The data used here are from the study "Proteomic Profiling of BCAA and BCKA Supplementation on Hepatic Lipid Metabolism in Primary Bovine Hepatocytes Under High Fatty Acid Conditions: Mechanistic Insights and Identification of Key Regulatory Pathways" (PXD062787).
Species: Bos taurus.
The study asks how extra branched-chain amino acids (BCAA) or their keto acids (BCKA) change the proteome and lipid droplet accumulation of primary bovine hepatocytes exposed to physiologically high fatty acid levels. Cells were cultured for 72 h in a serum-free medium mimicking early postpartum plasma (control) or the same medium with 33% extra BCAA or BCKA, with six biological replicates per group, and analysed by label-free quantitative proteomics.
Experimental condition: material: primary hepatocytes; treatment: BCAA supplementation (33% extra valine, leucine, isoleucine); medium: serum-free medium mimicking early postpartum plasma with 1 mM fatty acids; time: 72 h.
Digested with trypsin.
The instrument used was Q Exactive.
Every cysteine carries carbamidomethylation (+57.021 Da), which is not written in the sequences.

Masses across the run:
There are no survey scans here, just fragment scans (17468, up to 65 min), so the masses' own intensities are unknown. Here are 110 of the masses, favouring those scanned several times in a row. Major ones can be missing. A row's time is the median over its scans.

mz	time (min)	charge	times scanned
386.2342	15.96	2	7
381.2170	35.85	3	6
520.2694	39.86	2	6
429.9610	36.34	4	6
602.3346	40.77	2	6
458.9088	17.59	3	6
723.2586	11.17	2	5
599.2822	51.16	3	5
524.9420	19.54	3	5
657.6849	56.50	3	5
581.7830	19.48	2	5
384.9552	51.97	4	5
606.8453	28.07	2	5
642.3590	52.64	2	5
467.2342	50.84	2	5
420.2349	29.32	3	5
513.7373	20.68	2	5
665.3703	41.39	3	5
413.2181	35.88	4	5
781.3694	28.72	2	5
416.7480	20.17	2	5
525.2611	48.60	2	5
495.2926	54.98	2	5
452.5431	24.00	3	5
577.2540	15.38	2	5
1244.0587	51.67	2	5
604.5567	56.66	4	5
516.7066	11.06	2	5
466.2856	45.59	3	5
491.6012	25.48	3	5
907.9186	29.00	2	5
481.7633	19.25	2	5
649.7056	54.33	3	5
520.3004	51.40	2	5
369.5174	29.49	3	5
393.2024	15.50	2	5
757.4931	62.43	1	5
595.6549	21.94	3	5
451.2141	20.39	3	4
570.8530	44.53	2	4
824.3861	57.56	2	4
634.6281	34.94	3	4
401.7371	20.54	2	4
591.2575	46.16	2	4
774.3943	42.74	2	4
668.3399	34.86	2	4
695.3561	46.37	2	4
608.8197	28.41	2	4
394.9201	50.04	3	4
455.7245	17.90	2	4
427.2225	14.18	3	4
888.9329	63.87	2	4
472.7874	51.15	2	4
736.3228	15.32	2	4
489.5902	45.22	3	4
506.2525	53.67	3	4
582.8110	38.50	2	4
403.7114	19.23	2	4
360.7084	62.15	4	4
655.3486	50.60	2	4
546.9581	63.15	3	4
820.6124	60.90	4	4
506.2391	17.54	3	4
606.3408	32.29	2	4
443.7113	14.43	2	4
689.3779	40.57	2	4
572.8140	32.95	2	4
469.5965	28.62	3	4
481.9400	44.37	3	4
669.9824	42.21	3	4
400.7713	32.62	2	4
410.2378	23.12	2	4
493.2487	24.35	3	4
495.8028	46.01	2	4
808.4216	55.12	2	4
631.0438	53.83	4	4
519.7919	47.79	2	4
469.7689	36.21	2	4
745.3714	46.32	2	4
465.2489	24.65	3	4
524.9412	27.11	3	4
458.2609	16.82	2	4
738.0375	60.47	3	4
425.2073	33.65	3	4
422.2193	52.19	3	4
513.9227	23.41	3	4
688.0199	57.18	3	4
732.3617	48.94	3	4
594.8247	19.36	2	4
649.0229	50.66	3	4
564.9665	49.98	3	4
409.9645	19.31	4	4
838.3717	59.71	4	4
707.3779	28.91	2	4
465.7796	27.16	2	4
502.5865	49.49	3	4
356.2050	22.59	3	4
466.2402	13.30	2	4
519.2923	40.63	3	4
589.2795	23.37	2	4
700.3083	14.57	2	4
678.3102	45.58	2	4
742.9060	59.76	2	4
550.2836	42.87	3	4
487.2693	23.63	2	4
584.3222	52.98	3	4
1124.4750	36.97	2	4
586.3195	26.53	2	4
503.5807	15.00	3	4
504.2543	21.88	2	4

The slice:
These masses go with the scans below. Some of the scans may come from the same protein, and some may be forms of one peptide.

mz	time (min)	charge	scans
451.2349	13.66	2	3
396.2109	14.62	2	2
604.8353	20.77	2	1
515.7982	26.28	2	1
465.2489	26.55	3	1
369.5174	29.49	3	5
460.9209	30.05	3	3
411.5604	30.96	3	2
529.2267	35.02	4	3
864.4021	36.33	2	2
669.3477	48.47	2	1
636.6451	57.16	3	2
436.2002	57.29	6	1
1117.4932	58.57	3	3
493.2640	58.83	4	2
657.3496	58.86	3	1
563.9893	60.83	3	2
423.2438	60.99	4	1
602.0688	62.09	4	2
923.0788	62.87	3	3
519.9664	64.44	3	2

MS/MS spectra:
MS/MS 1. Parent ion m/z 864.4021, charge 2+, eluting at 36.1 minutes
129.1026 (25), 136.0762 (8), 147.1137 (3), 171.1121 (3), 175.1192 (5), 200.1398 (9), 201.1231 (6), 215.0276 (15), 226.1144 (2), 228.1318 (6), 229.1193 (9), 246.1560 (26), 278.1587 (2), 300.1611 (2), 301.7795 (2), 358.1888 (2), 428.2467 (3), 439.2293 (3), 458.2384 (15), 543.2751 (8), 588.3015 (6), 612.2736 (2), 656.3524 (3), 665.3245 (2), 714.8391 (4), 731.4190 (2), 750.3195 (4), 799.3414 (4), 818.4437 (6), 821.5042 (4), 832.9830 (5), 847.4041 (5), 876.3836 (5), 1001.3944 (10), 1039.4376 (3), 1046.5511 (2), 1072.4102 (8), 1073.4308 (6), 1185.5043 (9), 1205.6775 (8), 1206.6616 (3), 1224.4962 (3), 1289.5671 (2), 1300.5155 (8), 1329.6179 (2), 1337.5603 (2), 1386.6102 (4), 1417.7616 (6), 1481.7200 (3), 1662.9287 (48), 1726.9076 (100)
Fragment assignments:
y1 +K 147.1137
y7 799.3414
y9 +SD 1001.3944
y11 +IA 1185.5043
y13^2 +KD 714.8391
b2 +DL 229.1193
b3 +A 300.1611
b4 +K 428.2467
b5 +D 543.2751
b6 +I 656.3524
b13 1289.5671
y1-H2O 129.1026
a2 201.1231
imm(Y) 136.0762
Sequences that fit:
* DLAKDIASDTSGDYEK | 0.99

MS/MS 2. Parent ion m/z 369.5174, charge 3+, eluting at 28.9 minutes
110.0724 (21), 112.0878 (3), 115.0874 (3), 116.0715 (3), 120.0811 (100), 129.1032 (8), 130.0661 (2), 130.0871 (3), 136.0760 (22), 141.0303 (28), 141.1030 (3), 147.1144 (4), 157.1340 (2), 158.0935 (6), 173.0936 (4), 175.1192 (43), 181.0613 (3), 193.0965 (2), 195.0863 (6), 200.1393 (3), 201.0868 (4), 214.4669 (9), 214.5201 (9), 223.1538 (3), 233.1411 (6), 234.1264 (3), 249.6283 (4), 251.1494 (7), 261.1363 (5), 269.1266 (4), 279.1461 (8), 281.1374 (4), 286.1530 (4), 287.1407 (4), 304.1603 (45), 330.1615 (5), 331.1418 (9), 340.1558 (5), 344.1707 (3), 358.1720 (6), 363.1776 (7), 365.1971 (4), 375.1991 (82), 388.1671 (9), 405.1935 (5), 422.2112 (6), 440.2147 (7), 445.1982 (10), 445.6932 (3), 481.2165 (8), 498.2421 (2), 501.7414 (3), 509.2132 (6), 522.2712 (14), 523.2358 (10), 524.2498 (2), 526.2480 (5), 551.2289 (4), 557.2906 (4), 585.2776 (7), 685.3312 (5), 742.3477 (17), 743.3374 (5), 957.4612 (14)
Fragment assignments:
y1 +R 175.1192
y2 +E 304.1603
y3 +A 375.1991
y4 +F 522.2712
y5 +Y 685.3312
y6 +G 742.3477
y7^2 +H 440.2147
b3 +NLH 365.1971
b4 +G 422.2112
b5 +Y 585.2776
y1-NH3 158.0935
y2-H2O 286.1530
y2-NH3 287.1407
y3-NH3 358.1720
b4-NH3 405.1935
a2 200.1393
internal AE-CO 173.0936
internal HG 195.0863
internal AE 201.0868
internal LH-CO 223.1538
internal LH 251.1494
imm(H) 110.0724
imm(R-NH3) 112.0878
imm(F) 120.0811
imm(Y) 136.0760
Sequences that fit:
* NLHGYFAER | 0.99

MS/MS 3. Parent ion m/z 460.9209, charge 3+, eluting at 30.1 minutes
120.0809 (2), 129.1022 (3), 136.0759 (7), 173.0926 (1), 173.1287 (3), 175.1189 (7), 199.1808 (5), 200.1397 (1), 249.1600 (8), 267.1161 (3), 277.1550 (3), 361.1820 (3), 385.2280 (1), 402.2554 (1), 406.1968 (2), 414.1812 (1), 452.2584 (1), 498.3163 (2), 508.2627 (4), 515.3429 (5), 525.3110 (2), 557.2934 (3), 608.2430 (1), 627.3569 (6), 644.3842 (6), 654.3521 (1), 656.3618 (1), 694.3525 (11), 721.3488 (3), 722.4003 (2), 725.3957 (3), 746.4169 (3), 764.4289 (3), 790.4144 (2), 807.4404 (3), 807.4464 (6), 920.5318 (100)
Fragment assignments:
y5 525.3110
y6 +E 654.3521
y7 +A 725.3957
b5 557.2934
b6 +V 656.3618
y1-H2O 129.1022
y8-NH3 807.4404
Sequences that fit:
* KLDEAVAEAHLGK | 0.90

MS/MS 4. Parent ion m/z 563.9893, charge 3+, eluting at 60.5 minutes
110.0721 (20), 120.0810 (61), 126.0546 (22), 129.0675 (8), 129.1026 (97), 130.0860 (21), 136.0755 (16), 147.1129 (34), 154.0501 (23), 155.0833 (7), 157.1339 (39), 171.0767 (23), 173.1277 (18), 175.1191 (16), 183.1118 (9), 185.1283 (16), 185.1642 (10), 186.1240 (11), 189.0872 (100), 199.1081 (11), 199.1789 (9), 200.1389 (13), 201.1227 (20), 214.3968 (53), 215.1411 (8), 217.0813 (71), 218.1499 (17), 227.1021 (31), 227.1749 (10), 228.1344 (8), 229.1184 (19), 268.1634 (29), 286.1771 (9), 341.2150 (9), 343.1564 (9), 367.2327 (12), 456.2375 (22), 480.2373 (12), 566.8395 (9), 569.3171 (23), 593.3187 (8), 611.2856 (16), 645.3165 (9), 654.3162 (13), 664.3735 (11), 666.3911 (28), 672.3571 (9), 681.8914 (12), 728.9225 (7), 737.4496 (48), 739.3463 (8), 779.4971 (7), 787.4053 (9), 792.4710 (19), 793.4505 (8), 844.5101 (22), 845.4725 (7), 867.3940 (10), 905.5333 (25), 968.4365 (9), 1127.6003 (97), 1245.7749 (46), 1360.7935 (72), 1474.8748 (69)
Fragment assignments:
y1 +K 147.1129
y5 664.3735
y6 +K 792.4710
y9^2 +NLI 566.8395
y10 +L 1245.7749
y11 +D 1360.7935
y12^2 +I 737.4496
b2 +SE 217.0813
y1-H2O 129.1026
y1-NH3 130.0860
y12-NH3^2 728.9225
y13-NH3^2 793.4505
b6-H2O 654.3162
a2 189.0872
internal LNL 341.2150
imm(F) 120.0810
Sequences that fit:
* SEIDLNLIKNQFKK | 0.99

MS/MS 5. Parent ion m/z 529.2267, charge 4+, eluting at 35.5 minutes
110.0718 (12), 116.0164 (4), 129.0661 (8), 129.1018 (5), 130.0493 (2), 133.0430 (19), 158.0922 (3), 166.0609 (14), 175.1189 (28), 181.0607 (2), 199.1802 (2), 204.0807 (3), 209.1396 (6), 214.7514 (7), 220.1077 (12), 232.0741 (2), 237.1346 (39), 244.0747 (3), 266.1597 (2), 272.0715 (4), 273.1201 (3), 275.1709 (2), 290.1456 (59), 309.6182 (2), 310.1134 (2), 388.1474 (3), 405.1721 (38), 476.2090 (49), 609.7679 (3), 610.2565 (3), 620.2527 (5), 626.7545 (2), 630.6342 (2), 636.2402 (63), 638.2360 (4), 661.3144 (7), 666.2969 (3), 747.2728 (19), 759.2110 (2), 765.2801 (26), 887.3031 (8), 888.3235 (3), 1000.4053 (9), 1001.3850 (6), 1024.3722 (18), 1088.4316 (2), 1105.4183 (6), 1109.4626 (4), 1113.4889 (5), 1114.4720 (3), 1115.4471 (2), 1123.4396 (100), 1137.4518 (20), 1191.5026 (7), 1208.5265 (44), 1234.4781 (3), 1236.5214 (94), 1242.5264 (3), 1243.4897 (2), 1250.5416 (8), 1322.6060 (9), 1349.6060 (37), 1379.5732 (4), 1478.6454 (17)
Fragment assignments:
y1 +R 175.1189
y2 +D 290.1456
y3 +D 405.1721
y4 +A 476.2090
y5 +C 636.2402
y6 +E 765.2801
b2 +VH 237.1346
b9 1123.4396
b10 +L 1236.5214
b11 +L 1349.6060
b12 +E 1478.6454
y1-NH3 158.0922
y2-NH3 273.1201
y3-NH3 388.1474
y5-H2O^2 309.6182
y5-NH3^2 310.1134
y6-H2O 747.2728
b9-H2O 1105.4183
b10-NH3^2 610.2565
b11-H2O^2 666.2969
a2 209.1396
a10 1208.5265
internal CA-CO 204.0807
internal CA 232.0741
internal HK 266.1597
imm(H) 110.0718
imm(C(cam)) 133.0430
Sequences that fit:
* VHKECCHGDLLECADDR | 0.99

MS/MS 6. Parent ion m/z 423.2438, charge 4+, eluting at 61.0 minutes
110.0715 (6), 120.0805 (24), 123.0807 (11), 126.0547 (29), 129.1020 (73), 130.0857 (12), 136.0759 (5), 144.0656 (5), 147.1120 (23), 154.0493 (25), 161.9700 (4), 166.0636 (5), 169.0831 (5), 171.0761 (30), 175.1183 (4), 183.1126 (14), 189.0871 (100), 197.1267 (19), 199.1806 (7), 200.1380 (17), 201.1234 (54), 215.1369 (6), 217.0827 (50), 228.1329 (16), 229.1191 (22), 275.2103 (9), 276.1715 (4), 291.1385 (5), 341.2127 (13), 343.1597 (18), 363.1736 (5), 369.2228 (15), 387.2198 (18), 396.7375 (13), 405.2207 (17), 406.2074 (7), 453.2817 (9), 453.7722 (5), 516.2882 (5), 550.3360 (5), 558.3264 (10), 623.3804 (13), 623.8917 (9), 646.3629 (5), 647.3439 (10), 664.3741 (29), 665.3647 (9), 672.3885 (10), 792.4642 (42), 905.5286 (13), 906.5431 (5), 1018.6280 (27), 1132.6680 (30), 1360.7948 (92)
Same neutral mass as scan 4, in a different charge state and at about the same time. The peaks in common include that scan's b2, y1, y5, y6 and y11.
Fragment assignments:
y1 +K 147.1120
y2 +K 275.2103
y4 +QF 550.3360
y5 +N 664.3741
y6 +K 792.4642
y6^2 396.7375
y7^2 +I 453.2817
y8 +L 1018.6280
y9 +N 1132.6680
y10^2 +L 623.3804
y11 +D 1360.7948
y12^4 +I 369.2228
b2 +SE 217.0827
y1-H2O 129.1020
y1-NH3 130.0857
y5-NH3 647.3439
y9-NH3^2 558.3264
y11-NH3^2 672.3885
a2 189.0871
internal LN-CO 200.1380
internal ID-CO 201.1234
internal LN 228.1329
internal ID 229.1191
internal FK 276.1715
internal DLN 343.1597
imm(F) 120.0805
Sequences that fit:
* SEIDLNLIKNQFKK | 0.99

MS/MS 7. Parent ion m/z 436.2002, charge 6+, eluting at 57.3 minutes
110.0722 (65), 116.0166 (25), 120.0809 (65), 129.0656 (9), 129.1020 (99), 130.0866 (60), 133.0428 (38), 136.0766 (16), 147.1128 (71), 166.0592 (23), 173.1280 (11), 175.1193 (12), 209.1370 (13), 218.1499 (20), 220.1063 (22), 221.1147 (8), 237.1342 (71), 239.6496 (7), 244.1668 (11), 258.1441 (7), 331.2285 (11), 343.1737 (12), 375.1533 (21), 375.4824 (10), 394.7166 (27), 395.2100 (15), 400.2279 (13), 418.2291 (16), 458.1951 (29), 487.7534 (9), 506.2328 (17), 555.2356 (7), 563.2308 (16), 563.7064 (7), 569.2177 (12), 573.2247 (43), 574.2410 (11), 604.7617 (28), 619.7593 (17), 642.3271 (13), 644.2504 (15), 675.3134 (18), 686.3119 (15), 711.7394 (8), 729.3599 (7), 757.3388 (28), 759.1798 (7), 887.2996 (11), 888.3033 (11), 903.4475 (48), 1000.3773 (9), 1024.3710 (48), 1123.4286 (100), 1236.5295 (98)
Against scan 5, the neutral mass is about 498.28 Da heavier. Recurring here: that scan's b2, b9 and b10. Moved by the same mass: that scan's y3 to 903.4475 (y8 here).
Fragment assignments:
y1 +K 147.1128
y2 +A 218.1499
y3 +L 331.2285
y7^2 394.7166
y8 +D 903.4475
y9^2 +A 487.7534
b2 +VH 237.1342
b9 1123.4286
b9^3 375.1533
b10 +L 1236.5295
b11^2 +L 675.3134
y1-H2O 129.1020
y1-NH3 130.0866
a2 209.1370
internal KE 258.1441
internal DRA 343.1737
internal HKEC 555.2356
imm(H) 110.0722
imm(C(cam)) 133.0428
Sequences that fit:
* VHKECCHGDLLECADDRADLAK | 0.90

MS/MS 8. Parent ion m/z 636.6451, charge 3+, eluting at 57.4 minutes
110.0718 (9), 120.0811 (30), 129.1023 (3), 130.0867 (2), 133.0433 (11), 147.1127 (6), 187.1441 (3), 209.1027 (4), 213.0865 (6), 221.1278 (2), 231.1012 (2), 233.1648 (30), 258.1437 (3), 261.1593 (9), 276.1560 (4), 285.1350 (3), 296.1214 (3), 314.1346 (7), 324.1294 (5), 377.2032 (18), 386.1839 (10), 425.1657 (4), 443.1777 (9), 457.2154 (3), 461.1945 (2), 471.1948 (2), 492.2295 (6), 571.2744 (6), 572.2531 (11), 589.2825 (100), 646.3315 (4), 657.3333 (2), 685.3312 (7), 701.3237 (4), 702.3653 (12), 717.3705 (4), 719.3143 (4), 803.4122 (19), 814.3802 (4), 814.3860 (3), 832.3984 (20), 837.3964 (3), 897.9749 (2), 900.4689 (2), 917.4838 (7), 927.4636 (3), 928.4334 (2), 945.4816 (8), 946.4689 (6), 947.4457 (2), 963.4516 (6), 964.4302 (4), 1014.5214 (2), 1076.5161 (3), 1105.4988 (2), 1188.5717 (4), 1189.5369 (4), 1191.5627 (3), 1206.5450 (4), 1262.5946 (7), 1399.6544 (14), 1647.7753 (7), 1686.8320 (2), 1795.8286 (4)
Fragment assignments:
y1 +K 147.1127
y2 +E 276.1560
y3 +T 377.2032
y4 +D 492.2295
y5 +P 589.2825
y6 +L 702.3653
y7 +T 803.4122
y8 +C 963.4516
y9 +I 1076.5161
y10 +D 1191.5627
y11 +A 1262.5946
y12 +H 1399.6544
y14 +TF 1647.7753
b2 +LF 261.1593
b5 +TFH 646.3315
b6 +A 717.3705
b7 +D 832.3984
b8 +I 945.4816
b9 +C 1105.4988
b10 +T 1206.5450
y1-H2O 129.1023
y1-NH3 130.0867
y2-H2O 258.1437
y5-H2O 571.2744
y5-NH3 572.2531
y6-NH3 685.3312
b7-H2O 814.3860
b8-H2O 927.4636
a2 233.1648
a8 917.4838
internal HA 209.1027
internal PD 213.0865
internal FH 285.1350
internal PDT-H2O 296.1214
internal PDT 314.1346
internal HAD 324.1294
internal TFH 386.1839
internal PDTE 443.1777
internal TFHA 457.2154
internal FHAD 471.1948
imm(H) 110.0718
imm(F) 120.0811
imm(C(cam)) 133.0433
Sequences that fit:
* LFTFHADICTLPDTEK | 0.99

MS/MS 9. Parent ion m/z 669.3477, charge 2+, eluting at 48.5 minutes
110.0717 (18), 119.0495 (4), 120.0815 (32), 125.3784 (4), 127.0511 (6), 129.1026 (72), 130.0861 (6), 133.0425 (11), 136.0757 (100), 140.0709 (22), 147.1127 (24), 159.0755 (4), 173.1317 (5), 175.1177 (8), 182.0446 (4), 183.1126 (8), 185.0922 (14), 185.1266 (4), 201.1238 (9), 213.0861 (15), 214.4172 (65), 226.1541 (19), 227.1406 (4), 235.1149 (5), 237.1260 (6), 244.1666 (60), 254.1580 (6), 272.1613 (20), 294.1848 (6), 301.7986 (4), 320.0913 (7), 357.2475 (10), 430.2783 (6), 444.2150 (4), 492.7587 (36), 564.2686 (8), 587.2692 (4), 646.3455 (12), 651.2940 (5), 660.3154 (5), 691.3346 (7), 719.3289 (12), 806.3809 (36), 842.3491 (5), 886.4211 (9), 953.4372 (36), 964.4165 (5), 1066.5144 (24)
Fragment assignments:
y1 +R 175.1177
y4 +IAA 430.2783
y6 +TD 646.3455
y7 +C 806.3809
y8 +F 953.4372
y9 +L 1066.5144
b2 +TG 159.0755
b3 +I 272.1613
a3 244.1666
imm(F) 120.0815
imm(C(cam)) 133.0425
Sequences that fit:
* TGILFCTDIAAR | 0.99

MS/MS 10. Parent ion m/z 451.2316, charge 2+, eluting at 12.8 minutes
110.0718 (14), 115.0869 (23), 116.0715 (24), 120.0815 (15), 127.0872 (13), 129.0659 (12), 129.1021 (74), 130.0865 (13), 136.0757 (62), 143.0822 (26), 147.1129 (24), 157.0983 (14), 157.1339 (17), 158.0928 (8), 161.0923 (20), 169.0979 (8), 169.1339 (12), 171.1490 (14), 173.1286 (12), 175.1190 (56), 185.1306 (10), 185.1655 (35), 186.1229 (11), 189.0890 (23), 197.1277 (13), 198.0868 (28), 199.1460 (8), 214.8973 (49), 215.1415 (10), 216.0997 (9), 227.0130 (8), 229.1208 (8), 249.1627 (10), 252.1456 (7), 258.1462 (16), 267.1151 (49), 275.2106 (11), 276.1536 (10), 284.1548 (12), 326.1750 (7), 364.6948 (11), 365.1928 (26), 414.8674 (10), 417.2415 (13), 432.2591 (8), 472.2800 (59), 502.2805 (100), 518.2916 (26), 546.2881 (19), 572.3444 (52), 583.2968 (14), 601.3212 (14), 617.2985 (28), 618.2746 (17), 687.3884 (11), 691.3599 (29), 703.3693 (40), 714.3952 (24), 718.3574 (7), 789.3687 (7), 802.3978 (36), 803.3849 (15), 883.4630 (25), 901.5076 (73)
Fragment assignments:
y1 +R 175.1190
y4 +PVM 502.2805
y5 +D 617.2985
y7 +GQ 802.3978
b2 +VG 157.0983
y1-NH3 158.0928
a2 129.1021
Sequences that fit:
* VGQDPVMR | 0.75

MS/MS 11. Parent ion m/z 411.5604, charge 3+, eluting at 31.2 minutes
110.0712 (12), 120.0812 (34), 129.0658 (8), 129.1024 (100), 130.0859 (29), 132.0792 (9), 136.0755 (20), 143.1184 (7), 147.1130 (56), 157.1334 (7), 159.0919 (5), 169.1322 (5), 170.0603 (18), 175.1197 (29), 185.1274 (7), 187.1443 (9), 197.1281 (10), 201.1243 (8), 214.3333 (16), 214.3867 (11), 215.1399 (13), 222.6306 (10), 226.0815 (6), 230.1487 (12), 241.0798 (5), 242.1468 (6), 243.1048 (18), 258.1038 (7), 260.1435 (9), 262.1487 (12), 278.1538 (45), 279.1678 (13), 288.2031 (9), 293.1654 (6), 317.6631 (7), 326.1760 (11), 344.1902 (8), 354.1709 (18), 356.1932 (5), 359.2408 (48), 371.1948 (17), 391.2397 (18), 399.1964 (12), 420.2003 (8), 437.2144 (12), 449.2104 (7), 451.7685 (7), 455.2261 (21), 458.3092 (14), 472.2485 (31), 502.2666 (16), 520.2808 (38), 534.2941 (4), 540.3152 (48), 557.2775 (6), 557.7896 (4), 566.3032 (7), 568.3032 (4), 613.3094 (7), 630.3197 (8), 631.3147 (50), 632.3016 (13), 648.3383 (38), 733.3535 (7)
Fragment assignments:
y1 +K 147.1130
y2 +M 278.1538
y3 +I 391.2397
y4 +E 520.2808
y5 +Q 648.3383
y8^2 +NQL 502.2666
y9^2 +K 566.3032
b2 +TK 230.1487
b3 +N 344.1902
b4 +Q 472.2485
y1-H2O 129.1024
y1-NH3 130.0859
y2-H2O 260.1435
y5-H2O 630.3197
y5-NH3 631.3147
y9-NH3^2 557.7896
b3-H2O 326.1760
b4-NH3 455.2261
b5-NH3 568.3032
internal NQL 356.1932
internal LQE 371.1948
Sequences that fit:
* TKNQLQEIMK | 0.99

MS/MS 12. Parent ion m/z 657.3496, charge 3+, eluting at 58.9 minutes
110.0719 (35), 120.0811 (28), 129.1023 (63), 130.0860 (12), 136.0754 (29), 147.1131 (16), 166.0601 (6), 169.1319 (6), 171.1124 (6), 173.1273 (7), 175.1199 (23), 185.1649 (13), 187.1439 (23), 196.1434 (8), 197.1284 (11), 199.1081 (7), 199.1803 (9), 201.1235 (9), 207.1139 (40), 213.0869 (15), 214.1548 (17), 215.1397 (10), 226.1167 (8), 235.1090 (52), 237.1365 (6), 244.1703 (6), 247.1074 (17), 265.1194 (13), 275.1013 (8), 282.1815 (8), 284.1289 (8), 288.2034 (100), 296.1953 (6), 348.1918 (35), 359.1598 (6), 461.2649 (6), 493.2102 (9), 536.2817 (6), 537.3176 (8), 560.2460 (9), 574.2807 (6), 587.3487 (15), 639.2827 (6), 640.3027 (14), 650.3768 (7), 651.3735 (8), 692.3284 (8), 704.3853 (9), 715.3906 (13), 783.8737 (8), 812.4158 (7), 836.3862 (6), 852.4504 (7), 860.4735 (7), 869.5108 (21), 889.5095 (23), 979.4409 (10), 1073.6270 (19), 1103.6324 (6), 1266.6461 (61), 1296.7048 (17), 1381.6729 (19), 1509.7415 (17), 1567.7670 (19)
Fragment assignments:
y1 +R 175.1199
y2 +L 288.2034
y5 +LAD 587.3487
y11 1266.6461
y12 +D 1381.6729
y13 +K 1509.7415
b2 +SF 235.1090
b3 +L 348.1918
b6 +LKD 704.3853
a2 207.1139
internal DP 213.0869
imm(H) 110.0719
imm(F) 120.0811
Sequences that fit:
* SFLLKDPETSHQLADLR | 0.99

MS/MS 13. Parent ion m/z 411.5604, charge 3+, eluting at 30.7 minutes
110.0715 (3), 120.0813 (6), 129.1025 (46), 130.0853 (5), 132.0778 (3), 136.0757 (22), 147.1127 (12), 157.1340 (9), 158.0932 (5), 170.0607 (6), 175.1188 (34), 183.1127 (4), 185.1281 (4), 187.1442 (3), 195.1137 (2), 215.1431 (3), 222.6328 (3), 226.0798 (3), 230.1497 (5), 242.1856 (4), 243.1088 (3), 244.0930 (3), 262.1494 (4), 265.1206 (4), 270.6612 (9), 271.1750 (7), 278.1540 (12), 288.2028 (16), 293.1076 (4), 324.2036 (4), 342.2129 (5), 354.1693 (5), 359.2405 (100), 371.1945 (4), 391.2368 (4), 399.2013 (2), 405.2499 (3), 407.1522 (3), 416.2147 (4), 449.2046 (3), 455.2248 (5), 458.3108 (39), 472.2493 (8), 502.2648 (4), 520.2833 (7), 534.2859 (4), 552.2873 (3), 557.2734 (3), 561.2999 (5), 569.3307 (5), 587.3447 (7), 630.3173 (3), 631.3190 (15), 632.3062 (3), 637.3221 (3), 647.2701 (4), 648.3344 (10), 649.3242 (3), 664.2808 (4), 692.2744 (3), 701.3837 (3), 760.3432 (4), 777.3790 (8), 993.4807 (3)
Same precursor as scan 11. The peaks in common include that scan's b2, b4, y1, y2, y3, y4, y5 and y8^2.
Fragment assignments:
y1 +K 147.1127
y2 +M 278.1540
y3 +I 391.2368
y4 +E 520.2833
y5 +Q 648.3344
y8^2 +NQL 502.2648
b2 +TK 230.1497
b4 +NQ 472.2493
y1-H2O 129.1025
y1-NH3 130.0853
y5-NH3 631.3190
b4-NH3 455.2248
Sequences that fit:
* TKNQLQEIMK | 0.99

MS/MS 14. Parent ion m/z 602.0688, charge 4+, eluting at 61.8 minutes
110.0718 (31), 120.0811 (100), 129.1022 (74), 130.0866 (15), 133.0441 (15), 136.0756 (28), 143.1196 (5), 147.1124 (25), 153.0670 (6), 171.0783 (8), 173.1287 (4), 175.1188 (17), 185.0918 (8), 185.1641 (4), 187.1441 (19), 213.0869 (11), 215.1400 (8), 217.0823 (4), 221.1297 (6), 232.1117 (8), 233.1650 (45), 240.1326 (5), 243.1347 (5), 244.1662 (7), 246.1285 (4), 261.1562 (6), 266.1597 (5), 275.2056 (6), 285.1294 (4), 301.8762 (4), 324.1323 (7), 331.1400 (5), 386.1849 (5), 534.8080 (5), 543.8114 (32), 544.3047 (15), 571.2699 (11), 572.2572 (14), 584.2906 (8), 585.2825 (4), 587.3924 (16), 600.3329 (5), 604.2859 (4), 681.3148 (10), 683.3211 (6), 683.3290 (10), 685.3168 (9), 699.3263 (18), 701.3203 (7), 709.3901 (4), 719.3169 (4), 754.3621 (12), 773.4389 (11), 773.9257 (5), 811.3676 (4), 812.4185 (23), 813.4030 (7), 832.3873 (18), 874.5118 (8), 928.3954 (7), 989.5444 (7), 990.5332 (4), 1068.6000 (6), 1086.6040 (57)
Relative to scan 8, this peptide measures about 497.33 Da heavier. Shared peaks include that scan's b2, b7 and y1. Moved by the same mass: scan 8's y4 to 989.5444 (y8 here), y5 to 1086.6040 (y9 here).
Fragment assignments:
y1 +K 147.1124
y2 +K 275.2056
y7 874.5118
y8 +D 989.5444
y9 +P 1086.6040
y9^2 543.8114
b2 +LF 261.1562
b7 832.3873
y1-H2O 129.1022
y1-NH3 130.0866
y9-H2O 1068.6000
y9-H2O^2 534.8080
a2 233.1650
internal PD-CO 185.0918
internal PD 213.0869
internal FH 285.1294
internal PDTEK 571.2699
internal PDTEKQ 699.3263
imm(H) 110.0718
imm(F) 120.0811
Sequences that fit:
* LFTFHADICTLPDTEKQIKK | 0.90

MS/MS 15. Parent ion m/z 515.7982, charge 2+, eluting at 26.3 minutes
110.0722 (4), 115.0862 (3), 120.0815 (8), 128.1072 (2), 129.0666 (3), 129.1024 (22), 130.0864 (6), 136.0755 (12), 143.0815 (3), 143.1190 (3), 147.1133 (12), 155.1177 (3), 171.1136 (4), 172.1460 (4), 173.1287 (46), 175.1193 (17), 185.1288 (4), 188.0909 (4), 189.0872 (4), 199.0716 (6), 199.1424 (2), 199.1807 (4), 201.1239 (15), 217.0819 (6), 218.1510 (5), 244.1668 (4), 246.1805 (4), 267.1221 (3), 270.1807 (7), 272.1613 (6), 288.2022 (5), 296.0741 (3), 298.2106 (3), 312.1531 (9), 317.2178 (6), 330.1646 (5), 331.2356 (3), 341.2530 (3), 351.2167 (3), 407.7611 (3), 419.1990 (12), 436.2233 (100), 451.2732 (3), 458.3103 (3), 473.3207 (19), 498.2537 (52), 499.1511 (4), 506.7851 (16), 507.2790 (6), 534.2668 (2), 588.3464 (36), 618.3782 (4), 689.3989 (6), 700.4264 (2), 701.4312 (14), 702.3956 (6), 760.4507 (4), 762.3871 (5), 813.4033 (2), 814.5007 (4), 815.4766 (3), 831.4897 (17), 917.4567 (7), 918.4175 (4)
Fragment assignments:
y1 +R 175.1193
y4 +GIK 473.3207
y5 +D 588.3464
y6 +I 701.4312
y6^2 351.2167
y7^2 +L 407.7611
y8^2 +S 451.2732
b2 +ES 217.0819
b3 +L 330.1646
b2-H2O 199.0716
b3-H2O 312.1531
a2 189.0872
precursor-H2O^2 506.7851
precursor-NH3^2 507.2790
Sequences that fit:
* ESLIDGIKR | 0.85
* ESILDGLKR | 0.05

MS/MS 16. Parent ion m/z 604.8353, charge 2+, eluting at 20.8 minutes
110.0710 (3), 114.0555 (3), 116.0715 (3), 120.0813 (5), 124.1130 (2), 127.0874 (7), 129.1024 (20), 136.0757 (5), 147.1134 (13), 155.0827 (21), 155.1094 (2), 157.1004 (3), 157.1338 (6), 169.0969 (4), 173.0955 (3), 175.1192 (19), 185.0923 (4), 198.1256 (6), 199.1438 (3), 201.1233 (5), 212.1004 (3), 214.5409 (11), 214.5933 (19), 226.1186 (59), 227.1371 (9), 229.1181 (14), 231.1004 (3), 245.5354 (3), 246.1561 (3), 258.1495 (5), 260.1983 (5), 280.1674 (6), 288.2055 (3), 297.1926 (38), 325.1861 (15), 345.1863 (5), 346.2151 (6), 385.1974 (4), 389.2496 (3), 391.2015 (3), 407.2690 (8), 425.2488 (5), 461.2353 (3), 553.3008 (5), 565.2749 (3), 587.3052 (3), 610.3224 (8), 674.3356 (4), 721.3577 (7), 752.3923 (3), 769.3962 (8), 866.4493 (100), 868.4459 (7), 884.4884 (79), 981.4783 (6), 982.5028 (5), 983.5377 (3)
Fragment assignments:
y1 +K 147.1134
y4 +ADQ 461.2353
y6 +NV 674.3356
y8 +PL 884.4884
y9 +V 983.5377
b2 +GP 155.0827
b3 +A 226.1186
b4 +V 325.1861
y1-H2O 129.1024
y2-NH3 258.1495
a2 127.0874
a3 198.1256
a4 297.1926
internal PLNVAD 610.3224
Sequences that fit:
* GPAVPLNVADQK | 0.98

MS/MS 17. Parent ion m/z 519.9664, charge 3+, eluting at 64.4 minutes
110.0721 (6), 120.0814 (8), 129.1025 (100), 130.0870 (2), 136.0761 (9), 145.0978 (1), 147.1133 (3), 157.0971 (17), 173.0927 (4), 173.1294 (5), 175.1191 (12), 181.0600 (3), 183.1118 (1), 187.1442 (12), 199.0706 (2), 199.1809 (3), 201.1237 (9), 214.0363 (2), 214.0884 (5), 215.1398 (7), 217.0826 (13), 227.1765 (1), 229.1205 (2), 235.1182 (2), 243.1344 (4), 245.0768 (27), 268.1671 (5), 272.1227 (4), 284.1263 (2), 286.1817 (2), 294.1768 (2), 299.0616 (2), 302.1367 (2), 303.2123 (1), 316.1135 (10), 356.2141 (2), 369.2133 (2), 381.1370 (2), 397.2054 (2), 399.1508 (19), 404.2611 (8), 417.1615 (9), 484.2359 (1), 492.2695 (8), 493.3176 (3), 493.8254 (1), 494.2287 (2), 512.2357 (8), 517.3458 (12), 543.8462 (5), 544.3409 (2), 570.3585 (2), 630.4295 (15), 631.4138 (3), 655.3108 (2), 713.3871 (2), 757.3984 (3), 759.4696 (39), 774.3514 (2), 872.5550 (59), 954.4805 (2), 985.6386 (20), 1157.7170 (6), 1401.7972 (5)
Fragment assignments:
y1 +R 175.1191
y2 +K 303.2123
y3 +T 404.2611
y4 +L 517.3458
y5 +I 630.4295
y6 +E 759.4696
y7 +I 872.5550
y8 +I 985.6386
y8^2 493.3176
y9^2 +T 543.8462
y10 +A 1157.7170
y12 +DE 1401.7972
b2 +GV 157.0971
b3 +D 272.1227
y10-H2O^2 570.3585
a2 129.1025
internal AT-CO 145.0978
internal AT 173.0927
internal TI-CO 187.1442
internal II-CO 199.1809
internal TI 215.1398
internal DE-CO 217.0826
internal II 227.1765
internal IE 243.1344
internal DE 245.0768
internal EAT-H2O 284.1263
internal EAT 302.1367
internal DEA 316.1135
internal DEAT 417.1615
Sequences that fit:
* GVDEATIIEILTKR | 0.99

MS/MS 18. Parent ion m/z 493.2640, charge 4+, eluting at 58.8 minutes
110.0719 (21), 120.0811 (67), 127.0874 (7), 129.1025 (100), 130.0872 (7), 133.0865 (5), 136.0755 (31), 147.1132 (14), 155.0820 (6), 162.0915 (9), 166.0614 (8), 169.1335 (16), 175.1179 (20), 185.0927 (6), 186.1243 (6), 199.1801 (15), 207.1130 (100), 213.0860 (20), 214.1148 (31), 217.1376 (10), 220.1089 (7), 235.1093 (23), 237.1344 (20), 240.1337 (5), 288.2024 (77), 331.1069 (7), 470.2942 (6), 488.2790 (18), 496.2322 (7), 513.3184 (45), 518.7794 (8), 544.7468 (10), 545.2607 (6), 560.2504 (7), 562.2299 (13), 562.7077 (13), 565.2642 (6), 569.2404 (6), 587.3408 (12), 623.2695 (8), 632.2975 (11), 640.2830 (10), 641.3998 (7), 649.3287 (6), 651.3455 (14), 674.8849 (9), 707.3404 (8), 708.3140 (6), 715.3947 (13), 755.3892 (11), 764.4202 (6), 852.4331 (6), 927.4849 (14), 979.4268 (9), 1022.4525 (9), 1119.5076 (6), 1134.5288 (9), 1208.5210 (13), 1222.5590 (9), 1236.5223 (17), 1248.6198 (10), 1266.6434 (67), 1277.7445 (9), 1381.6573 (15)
The same neutral mass as scan 12, at another charge and at about the same time. Shared peaks include scan 12's b2, y1, y2, y5, y11 and y12.
Fragment assignments:
y1 +R 175.1179
y2 +L 288.2024
y5 +LAD 587.3408
y11 1266.6434
y12 +D 1381.6573
y13^2 +K 755.3892
b2 +SF 235.1093
y11-H2O 1248.6198
a2 207.1130
internal LLKD 470.2942
imm(H) 110.0719
imm(F) 120.0811
Sequences that fit:
* SFLLKDPETSHQLADLR | 0.90

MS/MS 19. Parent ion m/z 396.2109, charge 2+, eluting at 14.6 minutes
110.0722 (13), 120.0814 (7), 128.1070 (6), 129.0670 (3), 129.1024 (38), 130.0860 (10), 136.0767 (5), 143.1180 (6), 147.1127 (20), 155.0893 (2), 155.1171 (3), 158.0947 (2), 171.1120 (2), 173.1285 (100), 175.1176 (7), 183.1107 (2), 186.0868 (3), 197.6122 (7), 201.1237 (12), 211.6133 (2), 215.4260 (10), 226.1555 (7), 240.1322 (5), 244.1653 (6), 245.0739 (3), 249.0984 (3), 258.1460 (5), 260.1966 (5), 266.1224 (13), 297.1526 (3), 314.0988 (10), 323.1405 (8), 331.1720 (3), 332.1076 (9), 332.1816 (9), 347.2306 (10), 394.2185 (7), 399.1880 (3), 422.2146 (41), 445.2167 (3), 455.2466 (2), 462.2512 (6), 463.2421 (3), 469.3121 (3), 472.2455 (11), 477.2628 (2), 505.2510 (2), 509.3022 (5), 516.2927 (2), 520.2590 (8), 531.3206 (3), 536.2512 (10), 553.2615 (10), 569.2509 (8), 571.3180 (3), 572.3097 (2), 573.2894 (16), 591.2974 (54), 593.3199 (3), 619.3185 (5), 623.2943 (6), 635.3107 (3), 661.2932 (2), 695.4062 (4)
Fragment assignments:
y1 +K 147.1127
y2 +I 260.1966
y3 +S 347.2306
y4 +D 462.2512
y5 +E 591.2974
b2 +SI 201.1237
y1-H2O 129.1024
y1-NH3 130.0860
y5-H2O 573.2894
b2-H2O 183.1107
a2 173.1285
internal EDS-H2O 314.0988
internal EDS 332.1076
Sequences that fit:
* SIEDSIK | 0.98

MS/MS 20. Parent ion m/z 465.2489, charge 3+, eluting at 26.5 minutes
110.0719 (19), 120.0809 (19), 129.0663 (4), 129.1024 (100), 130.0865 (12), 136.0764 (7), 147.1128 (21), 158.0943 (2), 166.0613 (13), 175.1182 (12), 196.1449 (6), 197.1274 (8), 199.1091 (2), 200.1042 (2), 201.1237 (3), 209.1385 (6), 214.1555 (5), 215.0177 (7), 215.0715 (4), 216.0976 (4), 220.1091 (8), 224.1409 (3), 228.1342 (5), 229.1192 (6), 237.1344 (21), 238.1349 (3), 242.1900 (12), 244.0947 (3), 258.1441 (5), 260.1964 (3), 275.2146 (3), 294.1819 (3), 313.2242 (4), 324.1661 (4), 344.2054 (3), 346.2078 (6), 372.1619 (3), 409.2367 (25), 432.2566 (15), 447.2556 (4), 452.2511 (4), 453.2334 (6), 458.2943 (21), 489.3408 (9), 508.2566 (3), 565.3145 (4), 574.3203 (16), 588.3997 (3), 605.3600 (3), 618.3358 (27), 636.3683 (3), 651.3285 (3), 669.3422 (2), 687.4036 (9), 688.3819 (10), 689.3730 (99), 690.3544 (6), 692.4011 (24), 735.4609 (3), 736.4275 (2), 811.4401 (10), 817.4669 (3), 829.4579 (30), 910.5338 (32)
Fragment assignments:
y1 +K 147.1128
y2 +F 294.1819
b2^2 +KK 129.1024
y1-NH3 130.0865
y6-H2O 689.3730
y6-NH3 690.3544
imm(F) 120.0809
Sequences that fit:
* KKSLDDEVNAFK | 0.50
* TNAENEFVTIKK | 0.20
Looks chimeric with: VHSFPTLK [z=2] - b2 237.1344, y2 260.1964, b3 324.1661, y4 458.2943, y6 692.4011, y7 829.4579

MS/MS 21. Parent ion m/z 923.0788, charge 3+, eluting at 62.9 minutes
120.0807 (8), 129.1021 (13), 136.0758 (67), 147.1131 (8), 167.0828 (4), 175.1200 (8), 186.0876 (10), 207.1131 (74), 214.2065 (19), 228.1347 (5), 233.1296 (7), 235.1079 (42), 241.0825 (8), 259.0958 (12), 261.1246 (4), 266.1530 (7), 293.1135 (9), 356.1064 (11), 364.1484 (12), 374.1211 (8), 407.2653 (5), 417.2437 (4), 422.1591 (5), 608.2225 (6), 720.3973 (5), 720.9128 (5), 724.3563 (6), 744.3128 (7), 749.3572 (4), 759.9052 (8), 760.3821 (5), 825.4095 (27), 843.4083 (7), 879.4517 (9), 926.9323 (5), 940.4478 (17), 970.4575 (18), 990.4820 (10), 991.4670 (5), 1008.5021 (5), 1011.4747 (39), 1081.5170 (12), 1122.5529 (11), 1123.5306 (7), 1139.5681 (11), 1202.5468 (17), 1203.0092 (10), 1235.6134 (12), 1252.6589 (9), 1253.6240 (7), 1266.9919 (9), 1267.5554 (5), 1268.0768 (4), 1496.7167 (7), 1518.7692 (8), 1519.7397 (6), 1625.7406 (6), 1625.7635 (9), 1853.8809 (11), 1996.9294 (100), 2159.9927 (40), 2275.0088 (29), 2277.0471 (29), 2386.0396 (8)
Fragment assignments:
y1 +R 175.1200
y3 +LE 417.2437
y6 +SGY 724.3563
y7 +T 825.4095
y8 +D 940.4478
y9 +A 1011.4747
y10 +K 1139.5681
y11 +I 1252.6589
y13 +ED 1496.7167
y14 +E 1625.7635
y16^2 +NL 926.9323
y17^2 +S 970.4575
y18 +G 1996.9294
y19 +Y 2159.9927
y20 +D 2275.0088
y21^2 +E 1202.5468
b2 +AY 235.1079
b3 +E 364.1484
b5 +ED 608.2225
y10-NH3 1122.5529
y11-NH3 1235.6134
y18-NH3^2 990.4820
y21-H2O 2386.0396
a2 207.1131
internal NL 228.1347
internal YE 293.1135
internal EED-H2O 356.1064
internal EED 374.1211
imm(Y) 136.0758
Sequences that fit:
* AYEEDYGSNLEEDIKADTSGYLER | 0.99
Looks chimeric with: GQLTTDQVFPYPSVLNEDQTQFLK [z=3] - y1 147.1131, b2 186.0876, y3 407.2653, y7 879.4517, y8 1008.5021, y13 1518.7692

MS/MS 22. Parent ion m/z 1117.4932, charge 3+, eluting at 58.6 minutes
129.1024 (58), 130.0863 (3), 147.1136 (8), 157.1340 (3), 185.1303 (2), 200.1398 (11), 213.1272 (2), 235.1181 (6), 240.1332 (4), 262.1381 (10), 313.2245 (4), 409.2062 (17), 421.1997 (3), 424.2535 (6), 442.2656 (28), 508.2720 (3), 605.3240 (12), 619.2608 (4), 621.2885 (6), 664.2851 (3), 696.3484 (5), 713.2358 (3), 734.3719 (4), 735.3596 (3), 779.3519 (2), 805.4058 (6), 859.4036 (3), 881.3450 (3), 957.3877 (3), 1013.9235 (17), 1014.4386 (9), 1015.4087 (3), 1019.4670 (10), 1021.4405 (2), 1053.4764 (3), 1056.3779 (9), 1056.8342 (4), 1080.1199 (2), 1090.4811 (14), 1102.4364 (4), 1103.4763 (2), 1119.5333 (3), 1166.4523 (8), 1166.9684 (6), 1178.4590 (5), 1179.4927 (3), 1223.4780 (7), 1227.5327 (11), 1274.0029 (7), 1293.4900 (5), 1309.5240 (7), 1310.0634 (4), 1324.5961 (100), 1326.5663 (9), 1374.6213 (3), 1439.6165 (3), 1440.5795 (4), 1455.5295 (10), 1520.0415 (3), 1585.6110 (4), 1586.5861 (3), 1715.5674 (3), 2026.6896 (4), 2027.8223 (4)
Fragment assignments:
y1 +K 147.1136
y2 +D 262.1381
y3 +F 409.2062
y4 +V 508.2720
y6 +ST 696.3484
y7 +Y 859.4036
y8 +C 1019.4670
y9 +A 1090.4811
y10 +H 1227.5327
y11 +P 1324.5961
y12 +D 1439.6165
y16^2 957.3877
y19^2 +EEC 1166.4523
b2 +LA 185.1303
b3 +K 313.2245
b4 +E 442.2656
b5 +Y 605.3240
b6 +E 734.3719
b7 +A 805.4058
b17^2 1013.9235
y1-H2O 129.1024
y1-NH3 130.0863
y7-H2O^2 421.1997
b4-H2O 424.2535
b4-NH3^2 213.1272
b18-H2O^2 1053.4764
a2 157.1340
internal AK 200.1398
internal PH 235.1181
Sequences that fit:
* LAKEYEATLEECCAKDDPHACYSTVFDK | 0.99

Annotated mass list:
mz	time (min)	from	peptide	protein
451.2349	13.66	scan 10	VGQDPVMR (uncertain)	SSBP1, if the peptide is right
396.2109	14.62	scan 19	SIEDSIK	ANXA8
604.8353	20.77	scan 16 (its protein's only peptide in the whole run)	GPAVPLNVADQK	SLC12A2 (rests on one peptide)
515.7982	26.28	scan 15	ESLIDGIKR	AHCY (or a close relative)
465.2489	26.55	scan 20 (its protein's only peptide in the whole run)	KKSLDDEVNAFK (uncertain)	SEPTIN6, if the peptide is right (rests on one peptide)
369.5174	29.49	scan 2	NLHGYFAER	ANXA8
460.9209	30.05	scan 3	KLDEAVAEAHLGK	AHCY
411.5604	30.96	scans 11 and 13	TKNQLQEIMK	ANXA8
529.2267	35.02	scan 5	VHKECCHGDLLECADDR	ALB
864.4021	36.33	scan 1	DLAKDIASDTSGDYEK	ANXA1
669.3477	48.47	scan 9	TGILFCTDIAAR	DDX31
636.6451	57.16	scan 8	LFTFHADICTLPDTEK	ALB
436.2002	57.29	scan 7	VHKECCHGDLLECADDRADLAK	ALB
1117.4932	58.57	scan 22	LAKEYEATLEECCAKDDPHACYSTVFDK	ALB
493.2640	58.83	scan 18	SFLLKDPETSHQLADLR	SHMT2
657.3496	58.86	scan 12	SFLLKDPETSHQLADLR	SHMT2
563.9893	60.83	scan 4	SEIDLNLIKNQFKK	ANXA8
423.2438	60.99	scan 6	SEIDLNLIKNQFKK	ANXA8
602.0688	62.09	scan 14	LFTFHADICTLPDTEKQIKK	ALB
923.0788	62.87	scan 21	AYEEDYGSNLEEDIKADTSGYLER	ANXA8
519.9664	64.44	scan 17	GVDEATIIEILTKR	ANXA1

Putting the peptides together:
- Scans 1 and 17: 2 peptides of Annexin A1 (ANXA1, P46193). These scans cover residues 59-72 and 163-178 of its 346 residues.
- Scans 2, 4, 6, 11, 13, 19 and 21: 5 peptides of Annexin A8 (ANXA8, Q95L54). These scans cover residues 124-157, 227-233, 253-261 and 284-297 of its 327 residues.
- Scans 3 and 15: 2 peptides of Adenosylhomocysteinase (AHCY, Q3MHL4). These scans cover residues 197-205 and 389-401 of its 432 residues. 1 of the peptides could also come from a close relative.
- Scans 5, 7, 8, 14 and 22: 5 peptides of Albumin (ALB, P02769). These scans cover residues 264-285, 372-399 and 529-548 of its 607 residues.